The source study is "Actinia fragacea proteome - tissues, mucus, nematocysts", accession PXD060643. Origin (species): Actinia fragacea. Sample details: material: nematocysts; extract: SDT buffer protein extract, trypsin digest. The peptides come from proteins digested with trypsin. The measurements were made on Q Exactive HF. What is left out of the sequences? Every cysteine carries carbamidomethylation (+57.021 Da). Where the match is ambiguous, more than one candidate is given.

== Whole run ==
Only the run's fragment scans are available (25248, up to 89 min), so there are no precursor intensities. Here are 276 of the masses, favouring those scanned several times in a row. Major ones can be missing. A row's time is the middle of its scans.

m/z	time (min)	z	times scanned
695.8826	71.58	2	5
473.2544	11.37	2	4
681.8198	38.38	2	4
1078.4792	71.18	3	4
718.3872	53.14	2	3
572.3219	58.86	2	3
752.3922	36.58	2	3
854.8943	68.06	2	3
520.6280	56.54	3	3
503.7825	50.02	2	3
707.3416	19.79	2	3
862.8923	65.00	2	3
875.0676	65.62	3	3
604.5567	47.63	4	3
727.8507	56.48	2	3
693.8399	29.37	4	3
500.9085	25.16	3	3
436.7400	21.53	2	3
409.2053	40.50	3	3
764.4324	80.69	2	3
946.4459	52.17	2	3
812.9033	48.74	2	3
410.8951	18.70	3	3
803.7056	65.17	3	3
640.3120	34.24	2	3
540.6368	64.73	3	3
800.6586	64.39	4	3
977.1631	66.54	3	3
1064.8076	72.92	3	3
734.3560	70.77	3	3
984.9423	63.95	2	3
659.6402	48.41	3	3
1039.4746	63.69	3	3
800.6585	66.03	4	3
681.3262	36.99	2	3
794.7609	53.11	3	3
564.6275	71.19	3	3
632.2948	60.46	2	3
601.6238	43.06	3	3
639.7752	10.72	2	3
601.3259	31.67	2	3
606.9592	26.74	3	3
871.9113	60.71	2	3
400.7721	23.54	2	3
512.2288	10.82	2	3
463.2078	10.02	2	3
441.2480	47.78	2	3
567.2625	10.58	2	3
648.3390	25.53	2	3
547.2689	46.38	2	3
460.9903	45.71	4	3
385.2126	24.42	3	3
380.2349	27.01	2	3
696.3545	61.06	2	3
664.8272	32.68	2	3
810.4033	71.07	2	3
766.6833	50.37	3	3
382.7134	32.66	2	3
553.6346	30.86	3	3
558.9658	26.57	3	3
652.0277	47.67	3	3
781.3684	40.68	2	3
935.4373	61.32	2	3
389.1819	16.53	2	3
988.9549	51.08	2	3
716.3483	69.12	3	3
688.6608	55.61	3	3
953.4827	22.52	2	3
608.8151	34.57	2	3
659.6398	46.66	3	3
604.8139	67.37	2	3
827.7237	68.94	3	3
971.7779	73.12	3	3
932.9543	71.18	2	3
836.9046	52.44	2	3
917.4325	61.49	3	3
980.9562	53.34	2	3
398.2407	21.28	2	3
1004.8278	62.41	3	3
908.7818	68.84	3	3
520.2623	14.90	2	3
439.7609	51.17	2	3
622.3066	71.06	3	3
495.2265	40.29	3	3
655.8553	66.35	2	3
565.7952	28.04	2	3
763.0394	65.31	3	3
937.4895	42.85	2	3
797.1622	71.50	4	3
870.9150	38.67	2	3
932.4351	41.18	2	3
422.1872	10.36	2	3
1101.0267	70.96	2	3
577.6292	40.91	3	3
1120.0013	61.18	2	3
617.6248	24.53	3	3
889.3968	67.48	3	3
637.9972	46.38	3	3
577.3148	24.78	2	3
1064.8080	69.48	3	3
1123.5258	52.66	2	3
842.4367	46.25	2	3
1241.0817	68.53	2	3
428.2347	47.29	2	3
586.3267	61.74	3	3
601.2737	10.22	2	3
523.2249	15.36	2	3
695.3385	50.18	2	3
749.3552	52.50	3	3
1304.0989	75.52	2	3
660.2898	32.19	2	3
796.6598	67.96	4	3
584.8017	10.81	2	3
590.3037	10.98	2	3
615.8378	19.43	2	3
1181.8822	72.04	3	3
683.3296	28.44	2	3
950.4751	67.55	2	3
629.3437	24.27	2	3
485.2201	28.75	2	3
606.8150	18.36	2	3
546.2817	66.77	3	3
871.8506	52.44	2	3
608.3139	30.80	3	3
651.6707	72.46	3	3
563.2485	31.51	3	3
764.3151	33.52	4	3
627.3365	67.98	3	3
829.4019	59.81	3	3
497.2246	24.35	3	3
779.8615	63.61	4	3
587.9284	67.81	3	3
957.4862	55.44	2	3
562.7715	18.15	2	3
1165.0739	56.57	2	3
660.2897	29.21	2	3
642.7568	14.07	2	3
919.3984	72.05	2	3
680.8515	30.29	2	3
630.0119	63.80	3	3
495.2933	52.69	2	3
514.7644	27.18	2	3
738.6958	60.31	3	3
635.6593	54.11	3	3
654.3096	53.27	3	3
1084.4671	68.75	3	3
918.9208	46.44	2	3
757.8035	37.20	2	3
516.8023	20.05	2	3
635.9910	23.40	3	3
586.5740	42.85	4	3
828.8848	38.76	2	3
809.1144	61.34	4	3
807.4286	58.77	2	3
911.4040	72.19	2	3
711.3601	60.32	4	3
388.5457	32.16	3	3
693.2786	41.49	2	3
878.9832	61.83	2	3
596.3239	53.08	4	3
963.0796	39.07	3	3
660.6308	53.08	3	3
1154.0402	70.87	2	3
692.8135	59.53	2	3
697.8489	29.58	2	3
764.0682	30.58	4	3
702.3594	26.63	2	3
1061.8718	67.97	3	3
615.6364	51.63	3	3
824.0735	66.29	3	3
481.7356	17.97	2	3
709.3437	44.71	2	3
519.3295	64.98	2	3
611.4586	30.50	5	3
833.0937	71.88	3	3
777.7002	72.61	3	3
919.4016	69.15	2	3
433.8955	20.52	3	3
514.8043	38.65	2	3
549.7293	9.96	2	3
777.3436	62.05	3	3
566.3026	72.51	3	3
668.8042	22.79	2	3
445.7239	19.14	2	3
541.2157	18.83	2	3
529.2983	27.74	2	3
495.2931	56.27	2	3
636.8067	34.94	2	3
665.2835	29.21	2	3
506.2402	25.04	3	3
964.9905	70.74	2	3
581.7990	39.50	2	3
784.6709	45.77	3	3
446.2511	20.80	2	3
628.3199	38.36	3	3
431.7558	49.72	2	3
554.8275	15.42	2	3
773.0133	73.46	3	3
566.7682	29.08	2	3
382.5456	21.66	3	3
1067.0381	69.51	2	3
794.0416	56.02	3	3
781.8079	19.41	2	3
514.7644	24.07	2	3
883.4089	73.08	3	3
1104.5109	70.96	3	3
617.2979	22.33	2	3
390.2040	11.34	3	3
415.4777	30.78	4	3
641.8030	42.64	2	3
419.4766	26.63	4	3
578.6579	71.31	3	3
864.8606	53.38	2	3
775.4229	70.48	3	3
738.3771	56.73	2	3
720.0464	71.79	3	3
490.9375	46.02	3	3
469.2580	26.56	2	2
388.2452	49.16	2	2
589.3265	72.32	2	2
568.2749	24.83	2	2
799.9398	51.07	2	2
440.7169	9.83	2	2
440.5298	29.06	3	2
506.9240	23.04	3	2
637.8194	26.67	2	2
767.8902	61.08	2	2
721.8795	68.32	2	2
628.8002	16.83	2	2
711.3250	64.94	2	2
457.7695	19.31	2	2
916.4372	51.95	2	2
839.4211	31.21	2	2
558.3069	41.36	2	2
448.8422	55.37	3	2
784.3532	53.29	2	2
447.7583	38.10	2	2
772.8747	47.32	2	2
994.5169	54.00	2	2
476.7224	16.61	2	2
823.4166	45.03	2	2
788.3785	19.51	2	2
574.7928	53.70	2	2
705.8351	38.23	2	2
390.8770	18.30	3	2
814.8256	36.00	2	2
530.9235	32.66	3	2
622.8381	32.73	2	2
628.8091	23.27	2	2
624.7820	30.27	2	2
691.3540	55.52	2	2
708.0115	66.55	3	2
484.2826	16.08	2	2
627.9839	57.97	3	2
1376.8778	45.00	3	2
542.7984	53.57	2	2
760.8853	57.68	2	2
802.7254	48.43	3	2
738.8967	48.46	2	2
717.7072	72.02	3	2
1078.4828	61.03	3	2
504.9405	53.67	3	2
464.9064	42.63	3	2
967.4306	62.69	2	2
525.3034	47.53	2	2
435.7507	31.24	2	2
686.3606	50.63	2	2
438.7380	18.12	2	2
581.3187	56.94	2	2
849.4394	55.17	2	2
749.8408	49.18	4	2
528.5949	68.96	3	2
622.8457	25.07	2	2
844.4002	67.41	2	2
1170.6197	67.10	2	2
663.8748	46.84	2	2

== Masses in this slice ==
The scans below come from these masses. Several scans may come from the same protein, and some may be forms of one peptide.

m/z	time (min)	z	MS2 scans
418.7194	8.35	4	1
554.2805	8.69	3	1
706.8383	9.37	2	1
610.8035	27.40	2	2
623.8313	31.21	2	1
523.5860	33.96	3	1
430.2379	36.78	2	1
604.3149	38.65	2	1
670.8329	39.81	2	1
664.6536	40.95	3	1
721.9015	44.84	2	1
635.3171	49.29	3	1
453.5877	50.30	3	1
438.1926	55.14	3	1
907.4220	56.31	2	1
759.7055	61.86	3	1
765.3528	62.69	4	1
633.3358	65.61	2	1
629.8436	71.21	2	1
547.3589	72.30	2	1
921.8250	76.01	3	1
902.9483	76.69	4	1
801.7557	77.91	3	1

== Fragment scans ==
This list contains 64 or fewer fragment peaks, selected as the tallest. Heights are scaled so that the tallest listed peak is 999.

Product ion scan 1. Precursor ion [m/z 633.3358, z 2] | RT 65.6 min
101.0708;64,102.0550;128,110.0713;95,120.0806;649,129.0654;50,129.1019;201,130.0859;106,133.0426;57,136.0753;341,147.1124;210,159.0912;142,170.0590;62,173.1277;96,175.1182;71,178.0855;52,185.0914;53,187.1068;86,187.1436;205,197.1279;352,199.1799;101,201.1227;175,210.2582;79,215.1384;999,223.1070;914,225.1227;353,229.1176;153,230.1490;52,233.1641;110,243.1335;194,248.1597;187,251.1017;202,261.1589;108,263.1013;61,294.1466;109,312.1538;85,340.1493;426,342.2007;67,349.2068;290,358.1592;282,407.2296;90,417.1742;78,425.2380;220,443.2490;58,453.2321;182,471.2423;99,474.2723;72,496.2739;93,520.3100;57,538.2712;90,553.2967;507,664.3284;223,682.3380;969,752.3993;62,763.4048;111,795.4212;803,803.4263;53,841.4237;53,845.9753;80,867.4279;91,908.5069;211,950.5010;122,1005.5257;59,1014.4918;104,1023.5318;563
Identified fragments:
147.1124: y(1) +K
248.1597: y(2) +T
349.2068: y(3) +T
496.2739: y(4) +F
553.2967: y(5) +G
682.3380: y(6) +E
795.4212: y(7) +I
908.5069: y(8) +L
1023.5318: y(9) +D
243.1335: b(2) +EL
358.1592: b(3) +D
471.2423: b(4) +L
129.1019: y(1)-H2O
130.0859: y(1)-NH3
230.1490: y(2)-H2O
664.3284: y(6)-H2O
1005.5257: y(9)-H2O
225.1227: b(2)-H2O
340.1493: b(3)-H2O
453.2321: b(4)-H2O
102.0550: a(1)
215.1384: a(2)
443.2490: a(4)
201.1227: int LD-CO
229.1176: int LD
342.2007: int LDL
120.0806: immonium F
Possible peptides:
- ELDLIEGFTTK, probability 0.99

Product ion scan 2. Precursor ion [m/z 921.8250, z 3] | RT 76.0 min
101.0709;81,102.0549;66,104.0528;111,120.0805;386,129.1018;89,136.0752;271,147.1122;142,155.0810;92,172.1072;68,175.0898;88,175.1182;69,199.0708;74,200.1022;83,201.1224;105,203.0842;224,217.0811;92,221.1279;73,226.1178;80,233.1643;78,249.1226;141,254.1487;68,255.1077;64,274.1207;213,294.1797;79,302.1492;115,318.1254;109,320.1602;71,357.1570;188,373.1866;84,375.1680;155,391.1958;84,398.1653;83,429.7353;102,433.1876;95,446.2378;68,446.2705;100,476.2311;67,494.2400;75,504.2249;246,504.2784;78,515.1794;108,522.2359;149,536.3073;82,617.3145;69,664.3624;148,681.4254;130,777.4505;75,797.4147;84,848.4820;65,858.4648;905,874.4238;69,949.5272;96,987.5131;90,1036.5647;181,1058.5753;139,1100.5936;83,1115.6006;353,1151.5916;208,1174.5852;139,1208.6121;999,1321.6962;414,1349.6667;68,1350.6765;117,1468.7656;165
Identified fragments:
175.1182: y(1) +R
446.2705: y(4) +LAS
858.4648: y(8)
429.7353: y(8) 2+
1058.5753: y(10) +TV
1115.6006: y(11) +G
874.4238: b(8)
987.5131: b(9) +I
1100.5936: b(10) +L
101.0709: immonium Q
102.0549: immonium E
136.0752: immonium Y
Possible peptides:
- YGISPENIILYGQSIGTVPTVDLASR, probability 0.90

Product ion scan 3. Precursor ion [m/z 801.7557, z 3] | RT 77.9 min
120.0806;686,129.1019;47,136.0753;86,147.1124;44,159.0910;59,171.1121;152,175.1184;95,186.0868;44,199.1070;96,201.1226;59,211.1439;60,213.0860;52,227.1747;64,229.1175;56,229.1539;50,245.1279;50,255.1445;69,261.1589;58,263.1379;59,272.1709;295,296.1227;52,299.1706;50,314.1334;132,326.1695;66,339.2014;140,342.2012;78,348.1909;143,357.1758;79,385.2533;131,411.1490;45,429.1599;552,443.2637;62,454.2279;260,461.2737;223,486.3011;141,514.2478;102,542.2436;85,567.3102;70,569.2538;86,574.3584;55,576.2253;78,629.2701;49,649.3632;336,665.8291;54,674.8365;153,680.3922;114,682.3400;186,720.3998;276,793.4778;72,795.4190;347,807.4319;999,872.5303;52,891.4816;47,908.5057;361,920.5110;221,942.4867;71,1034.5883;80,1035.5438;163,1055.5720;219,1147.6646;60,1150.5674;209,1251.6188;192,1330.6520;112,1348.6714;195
Identified fragments:
175.1184: y(1) +R
272.1709: y(2) +P
385.2533: y(3) +I
486.3011: y(4) +T
649.3632: y(5) +Y
720.3998: y(6) +A
807.4319: y(7) +S
920.5110: y(8) +I
1035.5438: y(9) +D
1150.5674: y(10) +D
1251.6188: y(11) +T
1348.6714: y(12) +P
674.8365: y(12) 2+
213.0860: b(2) +DP
326.1695: b(3) +L
454.2279: b(4) +Q
569.2538: b(5) +D
682.3400: b(6) +L
795.4190: b(7) +L
908.5057: b(8) +L
1055.5720: b(9) +F
255.1445: y(2)-NH3
1330.6520: y(12)-H2O
665.8291: y(12)-H2O 2+
891.4816: b(8)-NH3
171.1121: int PT-CO
199.1070: int PT
201.1226: int IS
211.1439: int PL
227.1747: int LL
229.1175: int DL
245.1279: int FP
261.1589: int LF
296.1227: int PTD-H2O
314.1334: int PTD
339.2014: int PLQ
342.2012: int DLL
357.1758: int LQD
429.1599: int PTDD
542.2436: int PTDDI
567.3102: int PLQDL
629.2701: int PTDDIS
680.3922: int PLQDLL
120.0806: immonium F
136.0753: immonium Y
Possible peptides:
- DPLQDLLLFPTDDISAYTIPR, probability 0.99

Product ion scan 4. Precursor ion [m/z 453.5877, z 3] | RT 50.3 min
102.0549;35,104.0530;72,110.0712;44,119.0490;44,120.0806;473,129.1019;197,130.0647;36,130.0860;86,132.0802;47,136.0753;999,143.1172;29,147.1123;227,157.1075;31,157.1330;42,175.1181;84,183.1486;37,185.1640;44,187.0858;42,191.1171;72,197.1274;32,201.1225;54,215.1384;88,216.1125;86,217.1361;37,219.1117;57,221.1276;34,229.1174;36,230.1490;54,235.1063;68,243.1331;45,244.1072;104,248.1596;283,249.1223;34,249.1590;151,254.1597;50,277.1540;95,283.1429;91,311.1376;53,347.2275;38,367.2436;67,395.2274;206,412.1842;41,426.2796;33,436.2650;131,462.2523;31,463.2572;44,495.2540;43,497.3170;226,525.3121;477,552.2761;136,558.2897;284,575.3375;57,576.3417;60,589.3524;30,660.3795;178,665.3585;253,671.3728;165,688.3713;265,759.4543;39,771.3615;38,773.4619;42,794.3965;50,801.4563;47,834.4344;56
Identified fragments:
147.1123: y(1) +K
248.1596: y(2) +T
395.2274: y(3) +F
558.2897: y(4) +Y
671.3728: y(5) +L
834.4344: y(6) +Y
254.1597: b(2) +RP
367.2436: b(3) +L
525.3121: b(5) +SA
688.3713: b(6) +Y
801.4563: b(7) +L
129.1019: y(1)-H2O
130.0860: y(1)-NH3
230.1490: y(2)-H2O
175.1181: b(3)-H2O 2+
436.2650: b(4)-H2O
497.3170: a(5)
660.3795: a(6)
773.4619: a(7)
201.1225: int LS
221.1276: int FT-CO
235.1063: int AY
249.1223: int FT
249.1590: int YL-CO
277.1540: int YL
283.1429: int YF-CO
311.1376: int YF
412.1842: int YFT
120.0806: immonium F
136.0753: immonium Y
Possible peptides:
- RPLSAYLYFTK, probability 0.99

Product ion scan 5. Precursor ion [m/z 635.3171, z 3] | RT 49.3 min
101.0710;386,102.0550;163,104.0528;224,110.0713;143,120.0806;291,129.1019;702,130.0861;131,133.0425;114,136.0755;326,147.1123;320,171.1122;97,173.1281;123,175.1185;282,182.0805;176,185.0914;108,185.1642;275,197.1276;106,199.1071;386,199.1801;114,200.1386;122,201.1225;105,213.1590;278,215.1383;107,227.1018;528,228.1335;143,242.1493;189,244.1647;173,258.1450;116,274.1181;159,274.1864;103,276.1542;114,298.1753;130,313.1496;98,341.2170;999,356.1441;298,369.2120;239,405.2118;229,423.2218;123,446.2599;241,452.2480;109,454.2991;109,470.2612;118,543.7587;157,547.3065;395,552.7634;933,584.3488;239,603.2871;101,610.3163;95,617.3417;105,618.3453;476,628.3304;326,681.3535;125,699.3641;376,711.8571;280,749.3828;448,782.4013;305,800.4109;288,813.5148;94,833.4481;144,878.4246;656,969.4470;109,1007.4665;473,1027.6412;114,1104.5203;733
Identified fragments:
147.1123: y(1) +K
276.1542: y(2) +E
446.2599: y(4) +GL
547.3065: y(5) +T
618.3453: y(6) +A
749.3828: y(7) +M
878.4246: y(8) +E
1007.4665: y(9) +E
1104.5203: y(10) +P
552.7634: y(10) 2+
603.2871: y(11) 2+ +T
628.3304: b(6)
699.3641: b(7) +A
800.4109: b(8) +T
129.1019: y(1)-H2O
130.0861: y(1)-NH3
258.1450: y(2)-H2O
543.7587: y(10)-H2O 2+
313.1496: b(3)-H2O
610.3163: b(6)-H2O
681.3535: b(7)-H2O
782.4013: b(8)-H2O
171.1122: int GL
173.1281: int SI-CO
185.0914: int PS
199.1071: int TP
201.1225: int SI
227.1018: int PE
298.1753: int PSI
356.1441: int PEE
369.2120: int PSIA
470.2612: int PSIAT
102.0550: immonium E
104.0528: immonium M
Possible peptides:
- DSKPSIATPEEMATGLEK, probability 0.99

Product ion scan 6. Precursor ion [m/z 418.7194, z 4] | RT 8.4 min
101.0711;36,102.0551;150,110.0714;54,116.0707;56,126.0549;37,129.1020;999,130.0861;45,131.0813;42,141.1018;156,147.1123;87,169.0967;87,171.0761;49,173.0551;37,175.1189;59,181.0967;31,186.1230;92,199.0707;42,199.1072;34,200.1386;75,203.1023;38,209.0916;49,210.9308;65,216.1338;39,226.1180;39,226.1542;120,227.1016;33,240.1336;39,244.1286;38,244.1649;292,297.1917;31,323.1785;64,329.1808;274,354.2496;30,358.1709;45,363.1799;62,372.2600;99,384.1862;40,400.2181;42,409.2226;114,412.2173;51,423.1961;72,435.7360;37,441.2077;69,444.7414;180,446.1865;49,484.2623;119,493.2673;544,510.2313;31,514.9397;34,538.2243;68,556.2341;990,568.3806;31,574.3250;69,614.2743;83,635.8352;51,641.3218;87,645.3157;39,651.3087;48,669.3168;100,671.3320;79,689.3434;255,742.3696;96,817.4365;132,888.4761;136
Identified fragments:
147.1123: y(1) +K
244.1649: y(2) +P
372.2600: y(3) +K
689.3434: y(6) +DSD
817.4365: y(7) +K
409.2226: y(7) 2+
888.4761: y(8) +A
444.7414: y(8) 2+
493.2673: y(9) 2+ +P
329.1808: y(9) 3+
635.8352: y(12) 2+ +GDL
514.9397: y(15) 3+ +SGK
129.1020: y(1)-H2O
130.0861: y(1)-NH3
226.1542: y(2)-H2O
354.2496: y(3)-H2O
671.3320: y(6)-H2O
400.2181: y(7)-H2O 2+
435.7360: y(8)-H2O 2+
484.2623: y(9)-H2O 2+
199.0707: b(2)-H2O
384.1862: b(4)-H2O
441.2077: b(5)-H2O
556.2341: b(6)-H2O
669.3168: b(7)-H2O
102.0551: a(1)
141.1018: int PA-CO
169.0967: int PA
173.0551: int GD
186.1230: int GK
200.1386: int AK
216.1338: int KD-CO
244.1286: int KD
297.1917: int PAK
358.1709: int GKGD
412.2173: int PAKD
446.1865: int KDSD
614.2743: int PAKDSD
Possible peptides:
- ESGKGDLPAKDSDKPK, probability 0.99

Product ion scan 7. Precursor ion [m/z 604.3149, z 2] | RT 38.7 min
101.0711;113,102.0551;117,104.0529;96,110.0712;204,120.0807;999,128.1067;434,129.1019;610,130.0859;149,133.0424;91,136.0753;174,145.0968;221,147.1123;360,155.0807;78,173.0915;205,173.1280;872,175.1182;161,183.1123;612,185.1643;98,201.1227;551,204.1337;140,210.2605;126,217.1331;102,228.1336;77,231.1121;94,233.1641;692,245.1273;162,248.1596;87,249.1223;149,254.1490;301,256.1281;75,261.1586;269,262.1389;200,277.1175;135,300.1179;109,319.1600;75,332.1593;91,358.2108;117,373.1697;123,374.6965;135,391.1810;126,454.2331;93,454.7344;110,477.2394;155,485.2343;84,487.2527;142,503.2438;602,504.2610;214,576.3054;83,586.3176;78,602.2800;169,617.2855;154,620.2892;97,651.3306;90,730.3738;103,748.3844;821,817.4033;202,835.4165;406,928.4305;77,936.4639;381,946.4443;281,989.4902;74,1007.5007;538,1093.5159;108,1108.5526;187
Identified fragments: -
Possible peptides: unidentified

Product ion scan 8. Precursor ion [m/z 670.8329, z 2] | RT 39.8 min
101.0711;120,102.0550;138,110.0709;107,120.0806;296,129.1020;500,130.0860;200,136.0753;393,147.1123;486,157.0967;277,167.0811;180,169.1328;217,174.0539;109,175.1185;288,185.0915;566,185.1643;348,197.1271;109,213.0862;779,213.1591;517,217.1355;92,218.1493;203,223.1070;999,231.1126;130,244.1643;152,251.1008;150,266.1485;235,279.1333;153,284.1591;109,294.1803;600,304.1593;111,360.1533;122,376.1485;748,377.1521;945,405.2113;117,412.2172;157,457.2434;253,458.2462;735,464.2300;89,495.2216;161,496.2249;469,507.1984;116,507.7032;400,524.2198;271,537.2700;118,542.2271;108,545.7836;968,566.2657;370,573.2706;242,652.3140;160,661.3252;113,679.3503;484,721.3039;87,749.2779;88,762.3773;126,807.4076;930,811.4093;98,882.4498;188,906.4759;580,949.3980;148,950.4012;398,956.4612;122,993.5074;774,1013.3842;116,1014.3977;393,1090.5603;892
Identified fragments:
175.1185: y(1) +R
566.2657: y(4) +NNY
679.3503: y(5) +L
807.4076: y(6) +Q
906.4759: y(7) +V
993.5074: y(8) +S
1090.5603: y(9) +P
545.7836: y(9) 2+
251.1008: b(2) +SY
537.2700: y(9)-NH3 2+
223.1070: a(2)
266.1485: int PSV-H2O
284.1591: int PSV
412.2172: int PSVQ
101.0711: immonium Q
136.0753: immonium Y
Possible peptides:
- SYPSVQLNNYR, probability 0.99

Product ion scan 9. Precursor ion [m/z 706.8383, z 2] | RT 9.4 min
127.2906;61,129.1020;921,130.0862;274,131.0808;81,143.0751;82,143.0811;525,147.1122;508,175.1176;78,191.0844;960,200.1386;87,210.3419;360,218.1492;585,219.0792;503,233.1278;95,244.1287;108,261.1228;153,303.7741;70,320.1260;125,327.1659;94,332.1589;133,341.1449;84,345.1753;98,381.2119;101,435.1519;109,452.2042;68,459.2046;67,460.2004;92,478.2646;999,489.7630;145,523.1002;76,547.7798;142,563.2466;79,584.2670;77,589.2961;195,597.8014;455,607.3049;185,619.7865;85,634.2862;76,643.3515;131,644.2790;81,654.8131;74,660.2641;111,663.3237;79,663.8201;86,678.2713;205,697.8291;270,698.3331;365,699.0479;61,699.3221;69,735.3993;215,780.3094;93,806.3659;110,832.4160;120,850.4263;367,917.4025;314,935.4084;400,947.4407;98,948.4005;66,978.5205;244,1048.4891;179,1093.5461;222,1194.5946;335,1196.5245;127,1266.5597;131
Identified fragments:
147.1122: y(1) +K
218.1492: y(2) +A
381.2119: y(3) +Y
478.2646: y(4) +P
607.3049: y(5) +E
735.3993: y(6) +K
850.4263: y(7) +D
978.5205: y(8) +K
489.7630: y(8) 2+
1093.5461: y(9) +D
1194.5946: y(10) +T
597.8014: y(10) 2+
663.3237: y(11) 2+ +M
219.0792: b(2) +SM
320.1260: b(3) +T
435.1519: b(4) +D
563.2466: b(5) +K
678.2713: b(6) +D
806.3659: b(7) +K
935.4084: b(8) +E
1266.5597: b(11) +PYA
129.1020: y(1)-H2O
130.0862: y(1)-NH3
200.1386: y(2)-H2O
589.2961: y(5)-H2O
832.4160: y(7)-H2O
654.8131: y(11)-NH3 2+
660.2641: b(6)-H2O
917.4025: b(8)-H2O
459.2046: b(8)-H2O 2+
191.0844: a(2)
697.8291: parent-H2O 2+
233.1278: int PY-CO
244.1287: int DK
261.1228: int PY
327.1659: int TDK-H2O
332.1589: int PYA
345.1753: int TDK
460.2004: int TDKD
663.8201: y(11) 2+ isotope
698.3331: parent-H2O 2+ isotope
Possible peptides:
- SMTDKDKEPYAK, probability 0.99

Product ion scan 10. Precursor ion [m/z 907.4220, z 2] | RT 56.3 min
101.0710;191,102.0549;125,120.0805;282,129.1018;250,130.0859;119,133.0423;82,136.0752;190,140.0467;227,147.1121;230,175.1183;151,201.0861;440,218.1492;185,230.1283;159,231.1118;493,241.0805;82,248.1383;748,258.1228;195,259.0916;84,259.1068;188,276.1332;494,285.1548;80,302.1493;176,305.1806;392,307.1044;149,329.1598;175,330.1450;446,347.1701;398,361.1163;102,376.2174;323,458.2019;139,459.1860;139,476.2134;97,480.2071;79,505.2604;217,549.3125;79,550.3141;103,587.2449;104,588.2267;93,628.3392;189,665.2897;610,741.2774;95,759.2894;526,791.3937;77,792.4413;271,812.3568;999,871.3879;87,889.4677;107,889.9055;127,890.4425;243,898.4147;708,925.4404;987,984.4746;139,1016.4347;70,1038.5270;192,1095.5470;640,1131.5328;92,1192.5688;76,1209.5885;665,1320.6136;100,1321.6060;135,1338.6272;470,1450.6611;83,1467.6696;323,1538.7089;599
Identified fragments:
147.1121: y(1) +K
218.1492: y(2) +A
305.1806: y(3) +S
376.2174: y(4) +A
505.2604: y(5) +E
665.2897: y(6) +C
812.3568: y(7) +F
925.4404: y(8) +L
1038.5270: y(9) +L
1095.5470: y(10) +G
1209.5885: y(11) +N
1338.6272: y(12) +E
1467.6696: y(13) +E
1538.7089: y(14) +A
276.1332: b(2) +QF
347.1701: b(3) +A
476.2134: b(4) +E
129.1018: y(1)-H2O
130.0859: y(1)-NH3
1192.5688: y(11)-NH3
1320.6136: y(12)-H2O
1321.6060: y(12)-NH3
258.1228: b(2)-H2O
259.1068: b(2)-NH3
329.1598: b(3)-H2O
330.1450: b(3)-NH3
458.2019: b(4)-H2O
459.1860: b(4)-NH3
587.2449: b(5)-H2O
588.2267: b(5)-NH3
759.2894: b(7)-NH3
871.3879: b(8)-H2O
984.4746: b(9)-H2O
1131.5328: b(10)-H2O
101.0710: a(1)
248.1383: a(2)
898.4147: parent-H2O 2+
201.0861: int AE
241.0805: int EE-H2O
259.0916: int EE
285.1548: int NGL
361.1163: int CEA
102.0549: immonium E
120.0805: immonium F
133.0423: immonium C(cam)
Possible peptides:
- QFAEENGLLFCEASAK, probability 0.99

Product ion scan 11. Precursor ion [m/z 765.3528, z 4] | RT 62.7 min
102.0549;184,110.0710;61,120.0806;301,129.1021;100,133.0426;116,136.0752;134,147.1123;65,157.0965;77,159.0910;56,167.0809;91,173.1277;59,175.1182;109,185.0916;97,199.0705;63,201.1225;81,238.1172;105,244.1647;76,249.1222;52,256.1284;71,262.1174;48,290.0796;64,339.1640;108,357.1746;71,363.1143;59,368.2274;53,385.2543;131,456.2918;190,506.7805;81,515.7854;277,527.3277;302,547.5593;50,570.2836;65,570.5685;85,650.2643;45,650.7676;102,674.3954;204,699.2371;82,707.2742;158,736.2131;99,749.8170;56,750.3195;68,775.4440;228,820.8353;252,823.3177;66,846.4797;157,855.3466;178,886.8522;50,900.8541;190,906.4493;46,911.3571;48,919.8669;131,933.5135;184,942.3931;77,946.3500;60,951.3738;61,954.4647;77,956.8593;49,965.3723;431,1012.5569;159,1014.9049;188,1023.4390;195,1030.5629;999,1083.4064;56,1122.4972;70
Identified fragments:
175.1182: y(1) +R
385.2543: y(3) +PL
456.2918: y(4) +A
527.3277: y(5) +A
674.3954: y(6) +F
775.4440: y(7) +T
846.4797: y(8) +A
933.5135: y(9) +S
1030.5629: y(10) +P
515.7854: y(10) 2+
736.2131: b(5)
946.3500: b(7) +PI
1083.4064: b(8) +H
707.2742: b(11) 2+ +WSG
820.8353: b(13) 2+ +LN
547.5593: b(13) 3+
900.8541: b(14) 2+ +C
965.3723: b(15) 2+ +E
1014.9049: b(16) 2+ +V
368.2274: y(3)-NH3
1012.5569: y(10)-H2O
506.7805: y(10)-H2O 2+
956.8593: b(15)-NH3 2+
157.0965: int PS-CO
167.0809: int PS-H2O
185.0916: int PS
238.1172: int PSA-H2O
249.1222: int TF
256.1284: int PSA
290.0796: int CE
357.1746: int PSAT
102.0549: immonium E
110.0710: immonium H
120.0806: immonium F
133.0426: immonium C(cam)
136.0752: immonium Y
159.0910: immonium W
Possible peptides:
- YDCHCPIHWSGLNCEVPSATFAAPLR, probability 0.99

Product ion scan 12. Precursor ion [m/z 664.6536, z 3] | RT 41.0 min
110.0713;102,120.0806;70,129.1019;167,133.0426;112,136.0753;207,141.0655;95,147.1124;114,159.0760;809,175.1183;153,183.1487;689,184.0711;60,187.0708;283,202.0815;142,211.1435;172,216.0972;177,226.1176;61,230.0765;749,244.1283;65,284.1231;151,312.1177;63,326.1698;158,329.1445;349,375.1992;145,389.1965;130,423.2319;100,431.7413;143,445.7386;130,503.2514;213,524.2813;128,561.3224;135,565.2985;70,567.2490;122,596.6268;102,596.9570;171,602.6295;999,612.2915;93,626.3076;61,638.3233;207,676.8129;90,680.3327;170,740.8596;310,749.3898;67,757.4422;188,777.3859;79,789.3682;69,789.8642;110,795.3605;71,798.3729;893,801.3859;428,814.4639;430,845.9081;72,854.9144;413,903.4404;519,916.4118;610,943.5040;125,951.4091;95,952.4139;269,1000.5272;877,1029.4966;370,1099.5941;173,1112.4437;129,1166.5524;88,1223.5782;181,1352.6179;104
Identified fragments:
175.1183: y(1) +R
423.2319: y(3) +FT
524.2813: y(4) +T
638.3233: y(5) +N
801.3859: y(6) +Y
916.4118: y(7) +D
1029.4966: y(8) +L
1166.5524: y(9) +H
1223.5782: y(10) +G
612.2915: y(10) 2+
1352.6179: y(11) +E
676.8129: y(11) 2+
740.8596: y(12) 2+ +K
798.3729: y(13) 2+ +D
854.9144: y(14) 2+ +I
903.4404: y(15) 2+ +P
602.6295: y(15) 3+
626.3076: y(16) 3+ +A
187.0708: b(2) +DA
284.1231: b(3) +P
789.3682: y(13)-H2O 2+
789.8642: y(13)-NH3 2+
845.9081: y(14)-H2O 2+
159.0760: a(2)
183.1487: int PI-CO
211.1435: int PI
216.0972: int NT
244.1283: int DK
326.1698: int PID
110.0713: immonium H
120.0806: immonium F
136.0753: immonium Y
Possible peptides:
- DAPIDKEGHLDYNTFTR, probability 0.75

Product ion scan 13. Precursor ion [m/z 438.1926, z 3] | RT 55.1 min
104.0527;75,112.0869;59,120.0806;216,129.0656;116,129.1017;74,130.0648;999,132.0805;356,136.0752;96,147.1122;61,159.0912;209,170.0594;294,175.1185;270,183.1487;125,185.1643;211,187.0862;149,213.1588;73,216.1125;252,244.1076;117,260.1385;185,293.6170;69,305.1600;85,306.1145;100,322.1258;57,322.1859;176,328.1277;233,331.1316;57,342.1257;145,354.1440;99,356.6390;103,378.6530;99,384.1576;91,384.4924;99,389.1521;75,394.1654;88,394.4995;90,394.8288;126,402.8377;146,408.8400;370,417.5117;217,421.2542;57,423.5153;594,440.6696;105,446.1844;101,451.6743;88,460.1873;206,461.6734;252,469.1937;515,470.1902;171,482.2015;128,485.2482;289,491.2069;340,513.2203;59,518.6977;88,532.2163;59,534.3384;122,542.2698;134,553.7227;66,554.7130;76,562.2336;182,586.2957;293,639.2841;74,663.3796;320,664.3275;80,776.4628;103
Identified fragments: -
Possible peptides: not identified

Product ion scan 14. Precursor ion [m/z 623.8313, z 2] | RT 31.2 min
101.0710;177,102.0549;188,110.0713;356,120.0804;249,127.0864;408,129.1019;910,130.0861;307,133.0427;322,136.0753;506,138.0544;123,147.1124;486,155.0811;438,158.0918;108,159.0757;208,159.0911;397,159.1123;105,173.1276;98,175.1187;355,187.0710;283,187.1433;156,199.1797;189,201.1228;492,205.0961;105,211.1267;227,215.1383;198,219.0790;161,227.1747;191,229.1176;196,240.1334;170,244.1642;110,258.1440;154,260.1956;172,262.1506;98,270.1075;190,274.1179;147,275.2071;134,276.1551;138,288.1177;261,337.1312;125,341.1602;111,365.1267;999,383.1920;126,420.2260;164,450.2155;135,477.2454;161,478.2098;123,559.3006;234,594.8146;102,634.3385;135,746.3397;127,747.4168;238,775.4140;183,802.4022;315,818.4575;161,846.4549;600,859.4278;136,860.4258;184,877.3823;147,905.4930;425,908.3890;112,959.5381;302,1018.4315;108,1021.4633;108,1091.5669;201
Identified fragments:
147.1124: y(1) +K
276.1551: y(2) +E
634.3385: y(5) +TKE
747.4168: y(6) +L
818.4575: y(7) +A
905.4930: y(8) +S
1091.5669: y(9) +W
594.8146: y(10) 2+ +P
155.0811: b(2) +GP
341.1602: b(3) +W
129.1019: y(1)-H2O
130.0861: y(1)-NH3
258.1440: y(2)-H2O
127.0864: a(2)
102.0549: immonium E
159.0911: immonium W
Possible peptides:
- GPWSALTKEEK picked at isotope +1, probability 0.99

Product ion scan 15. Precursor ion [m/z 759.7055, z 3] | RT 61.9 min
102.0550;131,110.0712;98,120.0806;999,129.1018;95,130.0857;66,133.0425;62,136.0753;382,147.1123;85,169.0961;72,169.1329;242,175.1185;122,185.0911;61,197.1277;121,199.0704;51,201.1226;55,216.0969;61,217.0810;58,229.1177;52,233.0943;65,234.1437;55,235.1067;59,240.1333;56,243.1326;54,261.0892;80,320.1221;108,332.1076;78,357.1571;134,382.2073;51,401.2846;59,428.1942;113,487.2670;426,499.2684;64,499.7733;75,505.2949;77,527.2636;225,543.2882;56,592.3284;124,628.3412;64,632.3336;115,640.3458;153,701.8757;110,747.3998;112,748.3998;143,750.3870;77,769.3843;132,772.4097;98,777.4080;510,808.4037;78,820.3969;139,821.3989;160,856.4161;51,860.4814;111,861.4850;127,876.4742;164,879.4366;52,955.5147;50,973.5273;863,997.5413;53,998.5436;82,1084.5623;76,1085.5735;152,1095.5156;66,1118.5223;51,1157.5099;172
Identified fragments:
147.1123: y(1) +K
234.1437: y(2) +S
505.2949: y(5) +GTL
592.3284: y(6) +S
777.4080: y(8) +GQ
876.4742: y(9) +V
973.5273: y(10) +P
487.2670: y(10) 2+
357.1571: b(3) +CPV
428.1942: b(4) +A
527.2636: b(5) +V
640.3458: b(6) +L
769.3843: b(7) +E
856.4161: b(8) +S
1157.5099: b(11) +EDG
129.1018: y(1)-H2O
130.0857: y(1)-NH3
955.5147: y(10)-H2O
133.0425: a(1)
499.2684: a(5)
169.1329: int PV-CO
197.1277: int PV
199.0704: int ES-H2O
201.1226: int LS
216.0969: int QS
217.0810: int ES
243.1326: int LE
320.1221: int DGF
332.1076: int SED
382.2073: int PVGQ
102.0550: immonium E
120.0806: immonium F
Possible peptides:
- CPVAVLESEDGFPVGQSGTLSK, probability 0.99

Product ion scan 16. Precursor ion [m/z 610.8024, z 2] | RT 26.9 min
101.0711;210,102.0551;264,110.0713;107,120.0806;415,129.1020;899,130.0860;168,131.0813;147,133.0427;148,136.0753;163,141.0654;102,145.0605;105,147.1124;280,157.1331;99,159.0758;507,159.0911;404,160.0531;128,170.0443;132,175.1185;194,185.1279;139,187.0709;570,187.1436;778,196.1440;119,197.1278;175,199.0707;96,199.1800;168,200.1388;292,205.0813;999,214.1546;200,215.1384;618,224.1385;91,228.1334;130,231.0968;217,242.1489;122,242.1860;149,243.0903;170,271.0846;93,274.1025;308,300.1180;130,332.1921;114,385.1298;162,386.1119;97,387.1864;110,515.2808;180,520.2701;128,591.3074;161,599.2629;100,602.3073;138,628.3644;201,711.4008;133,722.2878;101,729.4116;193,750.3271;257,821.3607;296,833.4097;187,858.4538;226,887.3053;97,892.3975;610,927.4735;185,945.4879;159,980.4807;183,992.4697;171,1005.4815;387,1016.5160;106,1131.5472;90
Identified fragments:
205.0813: y(2) +DA
242.1860: b(2) +LK
515.2808: b(5) +GTD
628.3644: b(6) +L
729.4116: b(7) +T
858.4538: b(8) +E
945.4879: b(9) +S
1016.5160: b(10) +A
1131.5472: b(11) +D
187.0709: y(2)-H2O
711.4008: b(7)-H2O
927.4735: b(9)-H2O
274.1025: int GTD
387.1864: int GTDL
102.0551: immonium E
Possible peptides:
- LKGTDLTESADA, probability 0.99

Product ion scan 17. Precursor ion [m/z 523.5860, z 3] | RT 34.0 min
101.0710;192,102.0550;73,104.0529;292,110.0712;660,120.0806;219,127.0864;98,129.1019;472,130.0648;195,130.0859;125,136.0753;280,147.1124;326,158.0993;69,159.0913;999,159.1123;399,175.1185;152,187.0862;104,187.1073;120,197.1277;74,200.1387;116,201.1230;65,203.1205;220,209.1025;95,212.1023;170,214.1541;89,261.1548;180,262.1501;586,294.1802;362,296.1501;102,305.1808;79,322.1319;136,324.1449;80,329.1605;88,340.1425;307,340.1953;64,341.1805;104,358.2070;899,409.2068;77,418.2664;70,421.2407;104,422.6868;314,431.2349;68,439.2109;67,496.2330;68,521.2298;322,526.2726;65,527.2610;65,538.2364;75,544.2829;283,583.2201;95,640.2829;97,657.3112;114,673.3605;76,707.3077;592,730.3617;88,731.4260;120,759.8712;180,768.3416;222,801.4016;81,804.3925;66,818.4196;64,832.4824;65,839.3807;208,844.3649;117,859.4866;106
Identified fragments: -
Possible peptides: unidentified

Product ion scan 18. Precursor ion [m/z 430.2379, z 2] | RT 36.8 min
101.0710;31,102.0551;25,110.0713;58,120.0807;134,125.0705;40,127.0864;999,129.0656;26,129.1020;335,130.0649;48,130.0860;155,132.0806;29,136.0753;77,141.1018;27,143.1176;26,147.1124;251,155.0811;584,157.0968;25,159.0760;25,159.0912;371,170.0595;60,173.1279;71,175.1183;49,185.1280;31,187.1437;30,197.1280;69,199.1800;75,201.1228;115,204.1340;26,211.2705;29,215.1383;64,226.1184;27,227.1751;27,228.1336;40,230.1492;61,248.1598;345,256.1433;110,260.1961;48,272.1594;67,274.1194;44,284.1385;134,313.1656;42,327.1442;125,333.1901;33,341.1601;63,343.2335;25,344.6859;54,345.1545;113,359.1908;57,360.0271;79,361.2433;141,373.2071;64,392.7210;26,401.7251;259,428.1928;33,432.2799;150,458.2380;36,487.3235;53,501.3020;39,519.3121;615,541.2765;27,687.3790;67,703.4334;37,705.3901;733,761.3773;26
Identified fragments:
147.1124: y(1) +K
248.1598: y(2) +T
361.2433: y(3) +L
432.2799: y(4) +A
519.3121: y(5) +S
705.3901: y(6) +W
401.7251: y(7) 2+ +P
155.0811: b(2) +GP
341.1601: b(3) +W
428.1928: b(4) +S
129.1020: y(1)-H2O
130.0860: y(1)-NH3
230.1492: y(2)-H2O
343.2335: y(3)-H2O
501.3020: y(5)-H2O
687.3790: y(6)-H2O
344.6859: y(6)-NH3 2+
392.7210: y(7)-H2O 2+
127.0864: a(2)
313.1656: a(3)
159.0760: int SA
185.1280: int AL
187.1437: int LT-CO
197.1280: int LT-H2O
215.1383: int LT
256.1433: int PW-CO
272.1594: int SAL
274.1194: int WS
284.1385: int PW
327.1442: int WSA-H2O
345.1545: int WSA
373.2071: int SALT
458.2380: int WSAL
159.0912: immonium W
Possible peptides:
- GPWSALTK, probability 0.99

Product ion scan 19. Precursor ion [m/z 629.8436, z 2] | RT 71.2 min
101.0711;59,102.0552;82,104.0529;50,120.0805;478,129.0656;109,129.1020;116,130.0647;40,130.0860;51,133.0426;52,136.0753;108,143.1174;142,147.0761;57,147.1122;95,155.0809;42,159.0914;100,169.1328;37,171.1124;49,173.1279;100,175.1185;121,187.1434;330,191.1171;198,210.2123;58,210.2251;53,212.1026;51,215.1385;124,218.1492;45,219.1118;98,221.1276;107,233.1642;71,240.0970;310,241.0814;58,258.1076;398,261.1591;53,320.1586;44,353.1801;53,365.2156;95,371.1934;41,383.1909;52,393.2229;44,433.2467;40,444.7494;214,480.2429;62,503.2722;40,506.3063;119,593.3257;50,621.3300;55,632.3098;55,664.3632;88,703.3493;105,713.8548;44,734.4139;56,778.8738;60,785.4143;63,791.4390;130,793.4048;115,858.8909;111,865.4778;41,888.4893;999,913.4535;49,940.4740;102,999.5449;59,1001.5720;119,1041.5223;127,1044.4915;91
Identified fragments:
175.1185: y(1) +R
393.2229: y(3) +FA
506.3063: y(4) +L
621.3300: y(5) +D
734.4139: y(6) +L
791.4390: y(7) +G
888.4893: y(8) +P
444.7494: y(8) 2+
1001.5720: y(9) +L
258.1076: b(2) +EQ
371.1934: b(3) +L
240.0970: b(2)-H2O
241.0814: b(2)-NH3
353.1801: b(3)-H2O
102.0552: a(1)
143.1174: int GL-CO
155.0809: int PG
171.1124: int GL
233.1642: int LF-CO
261.1591: int LF
383.1909: int PGLD
101.0711: immonium Q
120.0805: immonium F
Possible peptides:
- EQLPGLDLFAR, probability 0.99
Probably mixed in: AFTFEALDFAK (2+, m/z 630.32): y(1) 147.1122, y(2) 218.1492, b(2) 219.1118, b(3) 320.1586, y(3) 365.2156, y(4) 480.2429, y(5) 593.3257, y(6) 664.3632, y(7) 793.4048, y(8) 940.4740, y(9) 1041.5223

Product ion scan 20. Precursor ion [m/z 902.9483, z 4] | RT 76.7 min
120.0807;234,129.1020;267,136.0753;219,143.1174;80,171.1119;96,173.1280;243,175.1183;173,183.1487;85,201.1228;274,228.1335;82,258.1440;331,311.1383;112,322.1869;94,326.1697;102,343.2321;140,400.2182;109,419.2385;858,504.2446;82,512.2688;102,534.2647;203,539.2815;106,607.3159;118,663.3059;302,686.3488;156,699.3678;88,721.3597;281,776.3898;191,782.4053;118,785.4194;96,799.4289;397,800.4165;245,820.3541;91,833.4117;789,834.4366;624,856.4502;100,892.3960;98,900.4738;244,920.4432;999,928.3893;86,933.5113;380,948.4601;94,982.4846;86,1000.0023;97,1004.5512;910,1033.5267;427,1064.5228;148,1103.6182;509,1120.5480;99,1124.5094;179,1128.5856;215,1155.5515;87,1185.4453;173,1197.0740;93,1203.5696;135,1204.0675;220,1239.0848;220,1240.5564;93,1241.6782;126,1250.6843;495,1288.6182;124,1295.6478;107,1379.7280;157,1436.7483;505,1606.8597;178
Identified fragments:
175.1183: y(1) +R
322.1869: y(2) +F
419.2385: y(3) +P
534.2647: y(4) +D
663.3059: y(5) +E
776.3898: y(6) +I
833.4117: y(7) +G
920.4432: y(8) +S
1033.5267: y(9) +I
699.3678: b(7)
800.4165: b(8) +T
1155.5515: b(11) +PEE
1000.0023: b(19) 2+
1064.5228: b(20) 2+ +E
1203.5696: b(22) 2+ +YD
1239.0848: b(23) 2+ +A
1288.6182: b(24) 2+ +V
982.4846: y(17)-NH3 2+
782.4053: b(8)-H2O
258.1440: int ISG
400.2182: int SKPS
120.0807: immonium F
136.0753: immonium Y
1204.0675: b(22) 2+ isotope
Possible peptides:
- DSKPSIATPEEMATGLEKLEYDAVISGIEDPFR, probability 0.99
Probably mixed in: QVFEDGSCFDPSVLDITPEDLLGR (3+, m/z 903.76): b(2) 228.1335, b(4) 504.2446, y(7) 799.4289, y(8) 900.4738, y(10) 1128.5856, b(10) 1185.4453

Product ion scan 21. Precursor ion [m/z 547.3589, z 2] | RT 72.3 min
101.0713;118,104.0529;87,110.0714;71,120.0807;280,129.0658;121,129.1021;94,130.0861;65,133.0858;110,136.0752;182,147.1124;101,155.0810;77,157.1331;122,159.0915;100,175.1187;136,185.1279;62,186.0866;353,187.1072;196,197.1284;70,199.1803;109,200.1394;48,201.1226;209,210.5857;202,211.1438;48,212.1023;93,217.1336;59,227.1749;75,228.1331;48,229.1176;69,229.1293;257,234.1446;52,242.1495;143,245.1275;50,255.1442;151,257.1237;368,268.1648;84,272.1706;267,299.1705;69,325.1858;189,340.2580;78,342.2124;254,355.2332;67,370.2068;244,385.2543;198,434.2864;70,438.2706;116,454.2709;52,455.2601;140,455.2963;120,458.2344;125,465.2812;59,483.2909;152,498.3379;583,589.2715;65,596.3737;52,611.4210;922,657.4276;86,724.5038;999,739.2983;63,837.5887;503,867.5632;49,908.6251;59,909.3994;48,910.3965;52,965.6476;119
Identified fragments:
175.1187: y(1) +R
272.1706: y(2) +P
385.2543: y(3) +L
498.3379: y(4) +L
611.4210: y(5) +I
724.5038: y(6) +L
837.5887: y(7) +L
908.6251: y(8) +A
965.6476: y(9) +G
129.0658: b(2) +GA
186.0866: b(3) +G
257.1237: b(4) +A
370.2068: b(5) +L
483.2909: b(6) +L
596.3737: b(7) +I
255.1442: y(2)-NH3
465.2812: b(6)-H2O
101.0713: a(2)
229.1293: a(4)
342.2124: a(5)
455.2963: a(6)
157.1331: int AL-CO
185.1279: int AL
199.1803: int LL-CO
211.1438: int LP
227.1749: int LL
242.1495: int GAL
340.2580: int LLI
355.2332: int GALL
Possible peptides:
- GAGALLILLPR, probability 0.99

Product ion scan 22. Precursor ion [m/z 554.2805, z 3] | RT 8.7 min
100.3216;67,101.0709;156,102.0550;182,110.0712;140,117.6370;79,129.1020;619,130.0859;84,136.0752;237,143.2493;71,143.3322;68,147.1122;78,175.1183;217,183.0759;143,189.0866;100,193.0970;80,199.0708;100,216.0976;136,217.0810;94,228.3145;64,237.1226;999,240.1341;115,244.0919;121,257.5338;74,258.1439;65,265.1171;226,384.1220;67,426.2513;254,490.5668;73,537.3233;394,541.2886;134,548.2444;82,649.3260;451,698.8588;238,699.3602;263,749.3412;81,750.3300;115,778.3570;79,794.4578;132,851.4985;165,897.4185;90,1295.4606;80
Identified fragments:
175.1183: y(1) +R
537.3233: y(4) +PHK
794.4578: y(6) +EK
541.2886: y(9) 2+ +SAE
649.3260: y(11) 2+ +SE
698.8588: y(12) 2+ +V
265.1171: b(2) +TY
237.1226: a(2)
189.0866: int SE-CO
199.0708: int SE-H2O
217.0810: int SE
240.1341: int EK-H2O
258.1439: int EK
102.0550: immonium E
110.0712: immonium H
136.0752: immonium Y
699.3602: y(12) 2+ isotope
Possible peptides:
- TYVSESAEEKPHKR, probability 0.90

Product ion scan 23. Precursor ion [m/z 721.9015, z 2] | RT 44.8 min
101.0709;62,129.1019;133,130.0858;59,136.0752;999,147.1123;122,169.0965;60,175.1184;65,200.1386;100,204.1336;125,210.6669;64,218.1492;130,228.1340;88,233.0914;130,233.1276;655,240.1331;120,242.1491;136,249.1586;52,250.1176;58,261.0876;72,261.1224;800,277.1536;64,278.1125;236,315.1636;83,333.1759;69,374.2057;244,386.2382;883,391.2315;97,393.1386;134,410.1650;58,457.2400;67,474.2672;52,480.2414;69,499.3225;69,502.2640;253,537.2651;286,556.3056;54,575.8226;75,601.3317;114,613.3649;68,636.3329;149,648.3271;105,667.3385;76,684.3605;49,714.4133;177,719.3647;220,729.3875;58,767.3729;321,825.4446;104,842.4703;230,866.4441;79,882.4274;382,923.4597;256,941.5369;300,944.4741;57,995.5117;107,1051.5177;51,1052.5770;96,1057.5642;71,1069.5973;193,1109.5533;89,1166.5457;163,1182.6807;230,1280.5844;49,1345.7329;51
Identified fragments:
147.1123: y(1) +K
218.1492: y(2) +A
386.2382: y(4) +PA
499.3225: y(5) +I
613.3649: y(6) +N
714.4133: y(7) +T
842.4703: y(8) +Q
941.5369: y(9) +V
1069.5973: y(10) +Q
1182.6807: y(11) +L
1345.7329: y(12) +Y
261.1224: b(2) +PY
374.2057: b(3) +L
502.2640: b(4) +Q
601.3317: b(5) +V
729.3875: b(6) +Q
944.4741: b(8) +TN
1057.5642: b(9) +I
129.1019: y(1)-H2O
130.0858: y(1)-NH3
200.1386: y(2)-H2O
825.4446: y(8)-NH3
1052.5770: y(10)-NH3
233.1276: a(2)
474.2672: a(4)
169.0965: int PA
228.1340: int QV
240.1331: int PAA
242.1491: int LQ
249.1586: int YL-CO
277.1536: int YL
457.2400: int QVQT
101.0709: immonium Q
136.0752: immonium Y
Possible peptides:
- PYLQVQTNIPAAK, probability 0.99
Probably mixed in: YNDQGVMVGFEGK (2+, m/z 722.33): y(2) 204.1336, b(2) 278.1125, y(3) 333.1759, b(3) 393.1386, y(4) 480.2414, y(5) 537.2651, y(6) 636.3329, y(7) 767.3729, y(8) 866.4441, y(9) 923.4597, y(10) 1051.5177, y(11) 1166.5457, y(12) 1280.5844

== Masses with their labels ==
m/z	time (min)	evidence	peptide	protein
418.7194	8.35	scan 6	ESGKGDLPAKDSDKPK	High mobility group protein B1-like isoform X1 (A0A6P8HBL0)
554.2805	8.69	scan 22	TYVSESAEEKPHKR	Beta-arrestin-1-like isoform X1 (A0A6P8IEZ3)
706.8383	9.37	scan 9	SMTDKDKEPYAK	High mobility group protein B1-like isoform X1 (A0A6P8HBL0)
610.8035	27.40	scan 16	LKGTDLTESADA	Beta-arrestin-1-like isoform X1 (A0A6P8IEZ3)
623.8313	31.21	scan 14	GPWSALTKEEK picked at isotope +1	Cytochrome c oxidase subunit 4 isoform 1, mitochondrial-like (A0A6P8I3G1)
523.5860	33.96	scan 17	unlabelled	-
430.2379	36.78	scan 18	GPWSALTK	Cytochrome c oxidase subunit 4 isoform 1, mitochondrial-like (A0A6P8I3G1)
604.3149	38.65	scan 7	unlabelled	-
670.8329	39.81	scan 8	SYPSVQLNNYR	Nuclear factor NF-kappa-B p105 subunit-like (A0A6P8ICB3)
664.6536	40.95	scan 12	DAPIDKEGHLDYNTFTR (uncertain)	-
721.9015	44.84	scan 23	PYLQVQTNIPAAK	L-dopachrome isomerase (A0A6P8HG44)
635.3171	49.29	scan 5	DSKPSIATPEEMATGLEK	Cytochrome c oxidase subunit 5B, mitochondrial-like (A0A6P8HW62)
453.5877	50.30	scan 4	RPLSAYLYFTK	a variant or close relative of High mobility group protein B1-like isoform X1 (A0A6P8HBL0)
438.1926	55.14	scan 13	unlabelled	-
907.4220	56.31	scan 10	QFAEENGLLFCEASAK	Ras-related protein Rab-14 (A0A6P8ISB9)
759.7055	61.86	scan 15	CPVAVLESEDGFPVGQSGTLSK	Beta-arrestin-1-like isoform X1 (A0A6P8IEZ3)
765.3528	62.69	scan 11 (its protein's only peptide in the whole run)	YDCHCPIHWSGLNCEVPSATFAAPLR	Fibropellin-1-like (A0A6P8IAU8) (rests on one peptide)
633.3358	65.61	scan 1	ELDLIEGFTTK	palmitoyl-protein hydrolase (A0A6P8HWG0)
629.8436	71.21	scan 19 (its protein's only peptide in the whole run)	EQLPGLDLFAR	Uncharacterized protein LOC116299195 (A0A6P8I6T8) (rests on one peptide)
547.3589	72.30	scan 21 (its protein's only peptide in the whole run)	GAGALLILLPR	Nicalin (A0A6P8IZ24) (rests on one peptide)
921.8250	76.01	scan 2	YGISPENIILYGQSIGTVPTVDLASR	palmitoyl-protein hydrolase (A0A6P8HWG0)
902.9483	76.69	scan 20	DSKPSIATPEEMATGLEKLEYDAVISGIEDPFR	Cytochrome c oxidase subunit 5B, mitochondrial-like (A0A6P8HW62)
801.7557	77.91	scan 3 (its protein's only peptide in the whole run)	DPLQDLLLFPTDDISAYTIPR	Dedicator of cytokinesis protein 11-like isoform X1 (A0A6P8IKS3) (rests on one peptide)

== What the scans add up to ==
- Scans 1 and 2: 2 peptides of palmitoyl-protein hydrolase (LOC116296790, A0A6P8HWG0, Actinia tenebrosa). These scans cover residues 62-72 and 157-182 of its 295 residues.
- Scans 4, 6 and 9: 3 peptides of High mobility group protein B1-like isoform X1 (LOC116287348, A0A6P8HBL0, Actinia tenebrosa) or of its close relatives.
- Scans 5 and 20: 2 peptides of Cytochrome c oxidase subunit 5B, mitochondrial-like (LOC116293576, A0A6P8HW62, Actinia tenebrosa). These scans cover residues 39-71 of its 139 residues.
- Scans 14 and 18: 2 peptides of Cytochrome c oxidase subunit 4 isoform 1, mitochondrial-like (LOC116297861, A0A6P8I3G1, Actinia tenebrosa). These scans cover residues 47-57 of its 139 residues.
- Scans 15, 16 and 22: 3 peptides of Beta-arrestin-1-like isoform X1 (LOC116300307, A0A6P8IEZ3, Actinia tenebrosa). These scans cover residues 162-175, 265-286 and 425-436 of its 436 residues.